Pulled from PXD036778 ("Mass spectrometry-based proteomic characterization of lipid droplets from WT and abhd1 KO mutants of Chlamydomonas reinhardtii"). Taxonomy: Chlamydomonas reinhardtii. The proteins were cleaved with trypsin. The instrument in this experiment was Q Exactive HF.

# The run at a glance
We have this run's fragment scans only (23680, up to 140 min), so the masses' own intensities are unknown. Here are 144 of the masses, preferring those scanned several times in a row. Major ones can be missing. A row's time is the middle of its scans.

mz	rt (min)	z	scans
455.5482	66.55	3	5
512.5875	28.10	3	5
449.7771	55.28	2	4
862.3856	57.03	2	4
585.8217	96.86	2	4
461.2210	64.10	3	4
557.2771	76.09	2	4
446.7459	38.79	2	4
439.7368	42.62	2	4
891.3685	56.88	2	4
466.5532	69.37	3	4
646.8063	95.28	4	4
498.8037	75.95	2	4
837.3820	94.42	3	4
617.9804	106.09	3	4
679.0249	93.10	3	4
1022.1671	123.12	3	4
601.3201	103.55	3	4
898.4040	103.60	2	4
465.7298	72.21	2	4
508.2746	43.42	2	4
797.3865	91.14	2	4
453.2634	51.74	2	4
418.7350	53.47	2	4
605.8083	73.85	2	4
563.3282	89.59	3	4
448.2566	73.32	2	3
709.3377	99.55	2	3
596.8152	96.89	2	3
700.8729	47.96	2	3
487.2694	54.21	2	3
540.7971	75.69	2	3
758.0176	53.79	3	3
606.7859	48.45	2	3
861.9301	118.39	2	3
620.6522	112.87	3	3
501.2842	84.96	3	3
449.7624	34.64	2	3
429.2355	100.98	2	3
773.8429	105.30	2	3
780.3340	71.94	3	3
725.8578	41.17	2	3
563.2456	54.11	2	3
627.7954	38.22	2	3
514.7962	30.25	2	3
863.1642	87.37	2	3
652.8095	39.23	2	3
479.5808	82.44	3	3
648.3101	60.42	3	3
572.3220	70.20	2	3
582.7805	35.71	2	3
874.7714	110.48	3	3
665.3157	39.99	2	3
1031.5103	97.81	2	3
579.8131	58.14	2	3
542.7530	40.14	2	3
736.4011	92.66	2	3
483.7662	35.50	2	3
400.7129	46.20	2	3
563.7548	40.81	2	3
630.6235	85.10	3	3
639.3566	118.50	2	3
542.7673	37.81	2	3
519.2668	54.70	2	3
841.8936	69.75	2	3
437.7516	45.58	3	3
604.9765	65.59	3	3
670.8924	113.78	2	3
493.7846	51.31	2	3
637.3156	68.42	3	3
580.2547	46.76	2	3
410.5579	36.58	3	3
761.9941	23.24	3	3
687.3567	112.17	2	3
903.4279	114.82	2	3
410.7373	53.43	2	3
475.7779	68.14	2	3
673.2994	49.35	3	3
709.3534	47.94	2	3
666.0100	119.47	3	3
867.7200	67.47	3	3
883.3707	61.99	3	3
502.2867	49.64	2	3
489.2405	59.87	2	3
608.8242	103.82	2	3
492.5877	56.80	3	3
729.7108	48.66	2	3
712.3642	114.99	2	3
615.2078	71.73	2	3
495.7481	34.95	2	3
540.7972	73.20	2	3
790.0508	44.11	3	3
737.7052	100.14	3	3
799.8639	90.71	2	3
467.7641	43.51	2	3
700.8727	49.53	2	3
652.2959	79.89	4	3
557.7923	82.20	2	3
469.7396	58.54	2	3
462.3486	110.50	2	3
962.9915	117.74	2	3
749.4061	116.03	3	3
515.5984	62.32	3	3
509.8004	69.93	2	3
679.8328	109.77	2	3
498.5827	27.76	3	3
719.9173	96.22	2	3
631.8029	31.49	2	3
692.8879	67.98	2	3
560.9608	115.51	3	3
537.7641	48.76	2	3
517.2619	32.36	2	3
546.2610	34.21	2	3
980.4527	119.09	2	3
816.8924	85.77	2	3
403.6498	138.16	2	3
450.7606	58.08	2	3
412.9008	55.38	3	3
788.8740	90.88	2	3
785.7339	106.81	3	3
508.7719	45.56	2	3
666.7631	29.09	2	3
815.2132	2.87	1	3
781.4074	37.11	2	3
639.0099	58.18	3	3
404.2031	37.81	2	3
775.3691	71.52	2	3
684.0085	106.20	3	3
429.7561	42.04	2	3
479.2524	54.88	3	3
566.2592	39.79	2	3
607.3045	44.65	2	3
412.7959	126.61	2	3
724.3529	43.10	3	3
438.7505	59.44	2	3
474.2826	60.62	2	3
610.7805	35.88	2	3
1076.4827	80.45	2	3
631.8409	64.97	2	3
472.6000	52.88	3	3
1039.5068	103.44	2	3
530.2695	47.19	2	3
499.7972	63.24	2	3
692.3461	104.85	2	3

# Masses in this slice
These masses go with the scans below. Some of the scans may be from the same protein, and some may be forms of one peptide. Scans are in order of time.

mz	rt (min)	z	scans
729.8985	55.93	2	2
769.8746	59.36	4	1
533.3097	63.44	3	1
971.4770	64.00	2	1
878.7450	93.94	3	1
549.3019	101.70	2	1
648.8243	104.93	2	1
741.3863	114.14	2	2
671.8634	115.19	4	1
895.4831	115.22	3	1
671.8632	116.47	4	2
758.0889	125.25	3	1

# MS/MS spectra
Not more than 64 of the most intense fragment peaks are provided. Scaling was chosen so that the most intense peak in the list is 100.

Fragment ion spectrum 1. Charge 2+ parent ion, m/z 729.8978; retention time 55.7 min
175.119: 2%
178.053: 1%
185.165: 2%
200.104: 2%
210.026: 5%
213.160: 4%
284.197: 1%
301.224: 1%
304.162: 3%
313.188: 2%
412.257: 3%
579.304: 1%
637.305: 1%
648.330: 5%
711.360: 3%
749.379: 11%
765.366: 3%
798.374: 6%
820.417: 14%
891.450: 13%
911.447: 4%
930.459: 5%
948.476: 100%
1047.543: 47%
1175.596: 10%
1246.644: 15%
Assignment: VLAQVGAATGSSLER, very strong
Source protein: EF-hand domain-containing protein (CHLRE_15g641250v5, A8JHJ4)
Annotation: 175.119 -> y1 | 185.165 -> a2 | 200.104 -> internal AQ | 213.160 -> b2 | 284.197 -> b3 | 304.162 -> y2 | 313.188 -> internal LAQ | 412.257 -> b4 | 579.304 -> y12-H2O 2+ | 648.330 -> y6 | 749.379 -> y7 | 820.417 -> y8 | 891.450 -> y9 | 930.459 -> y10-H2O | 948.476 -> y10 | 1047.543 -> y11 | 1175.596 -> y12 | 1246.644 -> y13

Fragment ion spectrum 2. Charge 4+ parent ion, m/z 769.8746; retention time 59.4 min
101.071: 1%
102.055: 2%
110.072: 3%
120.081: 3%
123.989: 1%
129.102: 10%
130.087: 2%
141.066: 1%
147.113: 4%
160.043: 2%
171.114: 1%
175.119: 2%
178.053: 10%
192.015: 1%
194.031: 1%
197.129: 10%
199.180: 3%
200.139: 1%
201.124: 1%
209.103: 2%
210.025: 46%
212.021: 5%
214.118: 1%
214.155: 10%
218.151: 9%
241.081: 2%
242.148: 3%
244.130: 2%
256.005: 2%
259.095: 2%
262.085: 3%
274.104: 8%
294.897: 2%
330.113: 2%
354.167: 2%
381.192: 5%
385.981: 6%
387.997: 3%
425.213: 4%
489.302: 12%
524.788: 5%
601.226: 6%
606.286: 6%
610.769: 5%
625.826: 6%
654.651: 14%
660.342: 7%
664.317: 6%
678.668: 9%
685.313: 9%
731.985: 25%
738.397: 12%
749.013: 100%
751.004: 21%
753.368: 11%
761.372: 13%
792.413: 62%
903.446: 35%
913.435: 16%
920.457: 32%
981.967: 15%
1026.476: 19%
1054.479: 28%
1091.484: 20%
Assignment: QLEEM[Oxidation]NVALAHAESSSISDKQSTDATVAK, strong
Source protein: Adenine/guanine permease AZG1 (CHLRE_06g260700v5, A0A2K3DMN4)
Annotation: 101.071 -> a1 | 102.055 -> immonium E | 110.072 -> immonium H | 129.102 -> y1-H2O | 130.087 -> y1-NH3 | 147.113 -> y1 | 200.139 -> y2-H2O | 201.124 -> y2-NH3 | 214.155 -> a2 | 218.151 -> y2 | 242.148 -> b2 | 354.167 -> b3-NH3 | 489.302 -> y5 | 524.788 -> y10 2+ | 625.826 -> y12 2+ | 654.651 -> y19 3+ | 792.413 -> y8 | 903.446 -> y9-NH3 | 920.457 -> y9 | 1026.476 -> b9-H2O

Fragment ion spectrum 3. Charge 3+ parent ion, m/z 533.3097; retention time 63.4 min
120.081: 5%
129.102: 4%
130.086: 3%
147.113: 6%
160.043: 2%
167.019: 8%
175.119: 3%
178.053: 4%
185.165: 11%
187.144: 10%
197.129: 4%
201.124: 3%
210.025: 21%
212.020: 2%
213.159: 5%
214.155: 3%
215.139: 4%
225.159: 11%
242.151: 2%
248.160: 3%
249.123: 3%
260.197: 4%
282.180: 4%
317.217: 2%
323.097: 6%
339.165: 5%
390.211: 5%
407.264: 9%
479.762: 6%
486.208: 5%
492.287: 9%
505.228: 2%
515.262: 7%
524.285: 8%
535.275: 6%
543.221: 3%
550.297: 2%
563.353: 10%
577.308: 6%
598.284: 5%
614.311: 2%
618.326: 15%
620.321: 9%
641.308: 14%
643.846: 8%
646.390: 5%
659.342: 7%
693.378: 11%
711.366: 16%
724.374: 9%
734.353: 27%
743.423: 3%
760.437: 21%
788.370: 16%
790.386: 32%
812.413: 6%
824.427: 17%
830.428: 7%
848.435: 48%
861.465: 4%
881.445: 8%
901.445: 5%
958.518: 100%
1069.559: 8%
Assignment: LVVSLQPKDQELTK, strong
Source protein: Peroxisomal biogenesis factor 11 (CHLRE_12g540500v5, A0A2K3D6X8)
Annotation: 129.102 -> y1-H2O | 130.086 -> y1-NH3 | 147.113 -> y1 | 185.165 -> a2 | 213.159 -> b2 | 248.160 -> y2 | 479.762 -> y8 2+ | 535.275 -> y9-NH3 2+ | 598.284 -> internal PKDQE | 643.846 -> y11 2+ | 693.378 -> y12 2+ | 711.366 -> internal PKDQEL | 861.465 -> y7 | 958.518 -> y8 | 1069.559 -> y9-NH3

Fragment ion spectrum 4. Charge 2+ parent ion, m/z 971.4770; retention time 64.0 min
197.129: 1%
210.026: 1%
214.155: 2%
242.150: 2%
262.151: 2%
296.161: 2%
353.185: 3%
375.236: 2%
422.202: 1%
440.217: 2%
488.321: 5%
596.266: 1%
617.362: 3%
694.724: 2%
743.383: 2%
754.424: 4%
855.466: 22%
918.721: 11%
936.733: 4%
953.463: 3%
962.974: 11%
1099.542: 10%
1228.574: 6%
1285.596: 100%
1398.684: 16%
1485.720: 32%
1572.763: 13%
Assignment: QLAGSSLGEEDTHEIISR, very strong
Source protein: EF-hand domain-containing protein (CHLRE_15g641250v5, A8JHJ4)
Annotation: 214.155 -> a2 | 242.150 -> b2 | 262.151 -> y2 | 296.161 -> b3-NH3 | 353.185 -> b4-NH3 | 375.236 -> y3 | 440.217 -> b5-NH3 | 488.321 -> y4 | 617.362 -> y5 | 754.424 -> y6 | 855.466 -> y7 | 953.463 -> y8-NH3 | 962.974 -> parent-NH3 2+ | 1099.542 -> y9 | 1228.574 -> y10 | 1285.596 -> y11 | 1398.684 -> y12 | 1485.720 -> y13 | 1572.763 -> y14

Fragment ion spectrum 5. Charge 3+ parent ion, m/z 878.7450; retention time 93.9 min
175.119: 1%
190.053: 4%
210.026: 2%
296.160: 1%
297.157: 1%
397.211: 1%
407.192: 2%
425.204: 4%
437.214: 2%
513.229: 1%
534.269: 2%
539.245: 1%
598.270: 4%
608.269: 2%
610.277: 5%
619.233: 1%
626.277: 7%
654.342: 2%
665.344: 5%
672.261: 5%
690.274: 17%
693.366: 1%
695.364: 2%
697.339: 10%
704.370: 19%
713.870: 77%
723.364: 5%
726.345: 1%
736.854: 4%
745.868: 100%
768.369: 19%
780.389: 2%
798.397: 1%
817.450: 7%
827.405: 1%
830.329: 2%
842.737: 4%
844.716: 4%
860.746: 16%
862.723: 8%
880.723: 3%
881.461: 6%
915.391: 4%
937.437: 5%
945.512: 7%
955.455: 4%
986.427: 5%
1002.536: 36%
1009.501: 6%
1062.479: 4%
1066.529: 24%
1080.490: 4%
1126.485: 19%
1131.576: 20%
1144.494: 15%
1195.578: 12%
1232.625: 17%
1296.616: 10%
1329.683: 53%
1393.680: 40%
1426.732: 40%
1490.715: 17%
Assignment: [Acetyl]-M[Oxidation]EDGKAPGAAGTPPTEGGAIGIM[Oxidation]FER, very strong
Source protein: Adenine/guanine permease AZG1 (CHLRE_06g260700v5, A0A2K3DMN4)
Annotation: 175.119 -> y1 | 190.053 -> b1 | 296.160 -> internal TPP | 297.157 -> internal APGA | 397.211 -> internal TPPT | 425.204 -> internal PPTE | 513.229 -> b11-H2O 2+ | 534.269 -> y4-CH4SO | 539.245 -> internal PPTEGG | 598.270 -> y4 | 619.233 -> b5 | 626.277 -> b6-CH4SO | 665.344 -> y13-CH4SO 2+ | 672.261 -> b6-H2O | 690.274 -> b6 | 697.339 -> y13 2+ | 704.370 -> y6-CH4SO | 713.870 -> y14-CH4SO 2+ | 736.854 -> y14-H2O 2+ | 745.868 -> y14 2+ | 768.369 -> y6 | 881.461 -> y7 | 915.391 -> b9 | 945.512 -> y9-CH4SO | 986.427 -> b10 | 1002.536 -> y10-CH4SO | 1009.501 -> y9 | 1066.529 -> y10 | 1080.490 -> b12-CH4SO | 1126.485 -> b12-H2O | 1131.576 -> y11-CH4SO | 1144.494 -> b12 | 1195.578 -> y11 | 1232.625 -> y12-CH4SO | 1296.616 -> y12 | 1329.683 -> y13-CH4SO | 1393.680 -> y13 | 1426.732 -> y14-CH4SO | 1490.715 -> y14

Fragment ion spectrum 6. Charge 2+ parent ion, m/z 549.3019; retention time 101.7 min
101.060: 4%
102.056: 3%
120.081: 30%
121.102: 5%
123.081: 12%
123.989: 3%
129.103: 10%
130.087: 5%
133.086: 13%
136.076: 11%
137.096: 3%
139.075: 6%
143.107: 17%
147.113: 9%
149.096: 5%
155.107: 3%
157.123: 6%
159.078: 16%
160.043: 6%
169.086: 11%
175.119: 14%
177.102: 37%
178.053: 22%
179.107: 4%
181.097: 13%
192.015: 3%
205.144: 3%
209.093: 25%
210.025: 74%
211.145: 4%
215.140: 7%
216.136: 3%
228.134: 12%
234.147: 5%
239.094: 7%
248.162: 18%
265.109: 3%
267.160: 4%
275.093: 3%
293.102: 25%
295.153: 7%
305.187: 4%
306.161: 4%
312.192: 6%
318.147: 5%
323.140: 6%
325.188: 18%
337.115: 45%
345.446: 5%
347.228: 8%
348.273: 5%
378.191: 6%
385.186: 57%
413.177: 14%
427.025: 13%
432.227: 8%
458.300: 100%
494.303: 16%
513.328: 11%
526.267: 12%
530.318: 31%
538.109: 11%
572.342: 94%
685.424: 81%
Assignment: [Gln->pyro-Glu]-QPGFINPITK, very strong
Source protein: Adenine/guanine permease AZG1 (CHLRE_06g260700v5, A0A2K3DMN4)
Annotation: 120.081 -> immonium F | 129.103 -> y1-H2O | 130.087 -> y1-NH3 | 147.113 -> y1 | 181.097 -> a2 | 209.093 -> b2 | 248.162 -> y2 | 312.192 -> internal PIT | 325.188 -> internal INP | 432.227 -> internal GFIN | 458.300 -> y4 | 526.267 -> b5 | 572.342 -> y5 | 685.424 -> y6

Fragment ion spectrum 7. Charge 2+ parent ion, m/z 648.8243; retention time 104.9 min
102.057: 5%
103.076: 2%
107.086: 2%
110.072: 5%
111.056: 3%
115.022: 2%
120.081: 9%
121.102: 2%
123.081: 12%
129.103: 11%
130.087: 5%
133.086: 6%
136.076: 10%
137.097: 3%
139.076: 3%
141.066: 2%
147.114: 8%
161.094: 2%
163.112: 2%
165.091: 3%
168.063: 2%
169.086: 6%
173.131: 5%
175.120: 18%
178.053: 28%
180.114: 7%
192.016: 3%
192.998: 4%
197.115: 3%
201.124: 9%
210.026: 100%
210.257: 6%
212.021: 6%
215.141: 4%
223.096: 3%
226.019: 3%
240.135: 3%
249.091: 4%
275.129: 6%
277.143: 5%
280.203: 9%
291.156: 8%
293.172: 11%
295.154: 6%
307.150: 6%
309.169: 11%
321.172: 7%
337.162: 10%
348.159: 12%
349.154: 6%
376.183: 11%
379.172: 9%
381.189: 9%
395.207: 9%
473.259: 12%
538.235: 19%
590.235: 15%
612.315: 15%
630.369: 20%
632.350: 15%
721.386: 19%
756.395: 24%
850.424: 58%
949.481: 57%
Assignment: M[Oxidation]TVVEGWFVGR, strong
Source protein: Calcium-transporting ATPase (CHLRE_09g388850v5, A0A2K3DDM4)
Annotation: 102.057 -> immonium E | 120.081 -> immonium F | 175.120 -> y1 | 249.091 -> b2 | 348.159 -> b3 | 721.386 -> y6 | 850.424 -> y7 | 949.481 -> y8

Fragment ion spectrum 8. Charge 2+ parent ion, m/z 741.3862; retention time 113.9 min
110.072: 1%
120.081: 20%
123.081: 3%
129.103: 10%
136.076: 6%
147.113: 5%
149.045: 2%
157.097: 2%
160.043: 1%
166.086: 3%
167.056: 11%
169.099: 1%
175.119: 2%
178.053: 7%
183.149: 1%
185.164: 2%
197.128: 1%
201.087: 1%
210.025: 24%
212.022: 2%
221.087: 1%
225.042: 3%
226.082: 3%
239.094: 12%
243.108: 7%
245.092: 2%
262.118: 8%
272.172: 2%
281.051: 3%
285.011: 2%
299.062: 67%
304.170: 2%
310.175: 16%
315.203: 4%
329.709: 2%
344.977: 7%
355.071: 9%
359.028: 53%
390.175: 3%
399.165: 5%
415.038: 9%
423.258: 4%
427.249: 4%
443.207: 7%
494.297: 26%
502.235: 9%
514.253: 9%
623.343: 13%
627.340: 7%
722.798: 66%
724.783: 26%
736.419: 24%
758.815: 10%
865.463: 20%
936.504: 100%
Assignment: GVFNQAEIEALYK, very strong
Source protein: EF-hand domain-containing protein (CHLRE_15g641250v5, A8JHJ4)
Annotation: 120.081 -> immonium F | 129.103 -> a2 | 136.076 -> immonium Y | 147.113 -> y1 | 157.097 -> b2 | 304.170 -> b3 | 310.175 -> y2 | 390.175 -> internal FNQ | 423.258 -> y3 | 494.297 -> y4 | 623.343 -> y5 | 736.419 -> y6 | 865.463 -> y7 | 936.504 -> y8

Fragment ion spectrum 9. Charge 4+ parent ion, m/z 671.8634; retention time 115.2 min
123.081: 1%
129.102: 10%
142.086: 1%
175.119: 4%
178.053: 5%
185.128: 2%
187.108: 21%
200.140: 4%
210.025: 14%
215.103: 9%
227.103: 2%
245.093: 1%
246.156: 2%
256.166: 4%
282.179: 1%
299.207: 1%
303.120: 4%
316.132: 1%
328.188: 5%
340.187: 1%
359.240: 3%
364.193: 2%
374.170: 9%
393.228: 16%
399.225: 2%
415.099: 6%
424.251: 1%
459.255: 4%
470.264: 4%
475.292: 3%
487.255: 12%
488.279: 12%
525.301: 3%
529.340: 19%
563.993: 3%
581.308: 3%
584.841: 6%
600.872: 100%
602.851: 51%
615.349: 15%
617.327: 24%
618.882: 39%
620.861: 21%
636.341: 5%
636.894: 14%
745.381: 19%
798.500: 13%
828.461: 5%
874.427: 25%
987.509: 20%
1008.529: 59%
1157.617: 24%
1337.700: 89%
Assignment: DVLAAAKPEFLKPM[Oxidation]AVLEQEEIAR, very strong
Source protein: Adenine/guanine permease AZG1 (CHLRE_06g260700v5, A0A2K3DMN4)
Annotation: 175.119 -> y1 | 187.108 -> a2 | 215.103 -> b2 | 246.156 -> y2 | 256.166 -> internal LAA | 316.132 -> internal PM[Oxidation]A | 328.188 -> b3 | 359.240 -> y3 | 364.193 -> y6-H2O 2+ | 374.170 -> internal PEF | 399.225 -> b4 | 470.264 -> b5 | 487.255 -> internal PEFL | 488.279 -> y4 | 615.349 -> internal PEFLK | 617.327 -> y5 | 745.381 -> y6 | 874.427 -> y7 | 987.509 -> y8 | 1008.529 -> y17 2+ | 1157.617 -> y10 | 1337.700 -> y12-CH4SO

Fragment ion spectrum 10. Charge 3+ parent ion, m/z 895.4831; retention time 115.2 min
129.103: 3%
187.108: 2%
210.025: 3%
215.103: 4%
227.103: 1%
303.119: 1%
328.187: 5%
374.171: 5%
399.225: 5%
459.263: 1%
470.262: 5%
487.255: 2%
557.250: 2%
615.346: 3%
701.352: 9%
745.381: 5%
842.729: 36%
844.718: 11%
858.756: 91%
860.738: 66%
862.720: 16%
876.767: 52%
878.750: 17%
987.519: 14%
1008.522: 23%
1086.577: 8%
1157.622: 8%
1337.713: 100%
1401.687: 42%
The same neutral mass as scan 9, at another charge and at about the same time. Recurring here: scan 9's b2, b3, b4, b5, y6, y8, y10 and y17 2+.
Assignment: DVLAAAKPEFLKPM[Oxidation]AVLEQEEIAR, strong
Source protein: Adenine/guanine permease AZG1 (CHLRE_06g260700v5, A0A2K3DMN4)
Annotation: 187.108 -> a2 | 215.103 -> b2 | 328.187 -> b3 | 374.171 -> internal PEF | 399.225 -> b4 | 470.262 -> b5 | 487.255 -> internal PEFL | 701.352 -> y12 2+ | 745.381 -> y6 | 987.519 -> y8 | 1008.522 -> y17 2+ | 1086.577 -> y9 | 1157.622 -> y10 | 1337.713 -> y12-CH4SO | 1401.687 -> y12

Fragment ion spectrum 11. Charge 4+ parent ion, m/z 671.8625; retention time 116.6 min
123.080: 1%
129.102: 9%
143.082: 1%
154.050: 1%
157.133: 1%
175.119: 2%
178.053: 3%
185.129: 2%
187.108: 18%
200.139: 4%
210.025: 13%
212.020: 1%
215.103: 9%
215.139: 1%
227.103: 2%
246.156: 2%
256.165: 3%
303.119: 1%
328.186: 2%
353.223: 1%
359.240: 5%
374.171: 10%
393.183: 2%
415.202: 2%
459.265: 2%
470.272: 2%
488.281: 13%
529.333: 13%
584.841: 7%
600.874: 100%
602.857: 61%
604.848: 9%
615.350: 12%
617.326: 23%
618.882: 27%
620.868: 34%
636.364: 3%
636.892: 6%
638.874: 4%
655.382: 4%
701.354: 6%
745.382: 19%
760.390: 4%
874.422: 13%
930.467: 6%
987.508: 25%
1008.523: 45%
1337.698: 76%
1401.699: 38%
The same precursor as scan 9. The peaks in common include that scan's y2, y3, y4, y5, y6, y7, y8 and y17 2+.
Assignment: DVLAAAKPEFLKPM[Oxidation]AVLEQEEIAR, very strong
Source protein: Adenine/guanine permease AZG1 (CHLRE_06g260700v5, A0A2K3DMN4)
Annotation: 175.119 -> y1 | 187.108 -> a2 | 215.103 -> b2 | 246.156 -> y2 | 256.165 -> internal LAA | 328.186 -> b3 | 359.240 -> y3 | 374.171 -> internal PEF | 415.202 -> internal PM[Oxidation]AV | 470.272 -> y4-H2O | 488.281 -> y4 | 615.350 -> internal PEFLK | 617.326 -> y5 | 701.354 -> y12 2+ | 745.382 -> y6 | 874.422 -> y7 | 987.508 -> y8 | 1008.523 -> y17 2+ | 1337.698 -> y12-CH4SO | 1401.699 -> y12

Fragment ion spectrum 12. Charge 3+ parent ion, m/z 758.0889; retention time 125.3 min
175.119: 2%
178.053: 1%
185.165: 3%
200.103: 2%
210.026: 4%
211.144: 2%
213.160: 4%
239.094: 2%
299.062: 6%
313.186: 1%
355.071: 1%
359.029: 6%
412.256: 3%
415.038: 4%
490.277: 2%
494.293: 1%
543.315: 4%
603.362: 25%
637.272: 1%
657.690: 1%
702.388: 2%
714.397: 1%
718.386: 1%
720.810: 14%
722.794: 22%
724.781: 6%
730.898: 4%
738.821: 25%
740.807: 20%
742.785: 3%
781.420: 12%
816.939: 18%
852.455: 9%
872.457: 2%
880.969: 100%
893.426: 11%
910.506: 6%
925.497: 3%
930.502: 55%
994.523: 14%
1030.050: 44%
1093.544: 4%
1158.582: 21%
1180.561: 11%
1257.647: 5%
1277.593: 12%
Assignment: VLAQVGAATGSSLERLDLPAFR at M+1, very strong
Source protein: EF-hand domain-containing protein (CHLRE_15g641250v5, A8JHJ4)
Annotation: 175.119 -> y1 | 185.165 -> a2 | 200.103 -> internal AQ | 211.144 -> internal LP | 213.160 -> b2 | 313.186 -> internal LAQ | 412.256 -> b4 | 490.277 -> y4 | 494.293 -> y8 2+ | 603.362 -> y5 | 702.388 -> y12 2+ | 718.386 -> y6 | 730.898 -> y13 2+ | 781.420 -> y14 2+ | 816.939 -> y15 2+ | 852.455 -> y16 2+ | 872.457 -> y17-NH3 2+ | 880.969 -> y17 2+ | 930.502 -> y18 2+ | 994.523 -> y19 2+ | 1030.050 -> y20 2+

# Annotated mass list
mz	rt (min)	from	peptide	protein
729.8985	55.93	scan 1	VLAQVGAATGSSLER	EF-hand domain-containing protein (A8JHJ4)
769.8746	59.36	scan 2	QLEEM[Oxidation]NVALAHAESSSISDKQSTDATVAK	Adenine/guanine permease AZG1 (A0A2K3DMN4)
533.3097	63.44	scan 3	LVVSLQPKDQELTK	Peroxisomal biogenesis factor 11 (A0A2K3D6X8)
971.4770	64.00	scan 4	QLAGSSLGEEDTHEIISR	EF-hand domain-containing protein (A8JHJ4)
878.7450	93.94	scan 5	[Acetyl]-M[Oxidation]EDGKAPGAAGTPPTEGGAIGIM[Oxidation]FER	Adenine/guanine permease AZG1 (A0A2K3DMN4)
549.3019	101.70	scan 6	[Gln->pyro-Glu]-QPGFINPITK	Adenine/guanine permease AZG1 (A0A2K3DMN4)
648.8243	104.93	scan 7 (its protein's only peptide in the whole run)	M[Oxidation]TVVEGWFVGR	Calcium-transporting ATPase (A0A2K3DDM4) (rests on one peptide)
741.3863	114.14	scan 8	GVFNQAEIEALYK	EF-hand domain-containing protein (A8JHJ4)
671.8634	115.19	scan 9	DVLAAAKPEFLKPM[Oxidation]AVLEQEEIAR	Adenine/guanine permease AZG1 (A0A2K3DMN4)
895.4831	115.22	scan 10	DVLAAAKPEFLKPM[Oxidation]AVLEQEEIAR	Adenine/guanine permease AZG1 (A0A2K3DMN4)
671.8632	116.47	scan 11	DVLAAAKPEFLKPM[Oxidation]AVLEQEEIAR	Adenine/guanine permease AZG1 (A0A2K3DMN4)
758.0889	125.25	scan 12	VLAQVGAATGSSLERLDLPAFR at M+1	EF-hand domain-containing protein (A8JHJ4)

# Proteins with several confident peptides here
- Scans 1, 4, 8 and 12: 4 peptides of EF-hand domain-containing protein (CHLRE_15g641250v5, A8JHJ4). These scans cover residues 23-35 and 123-162 of its 181 residues.
- Scans 2, 5, 6, 9, 10 and 11: 4 peptides of Adenine/guanine permease AZG1 (CHLRE_06g260700v5, A0A2K3DMN4). These scans cover residues 1-26, 409-418, 567-590 and 601-629 of its 668 residues.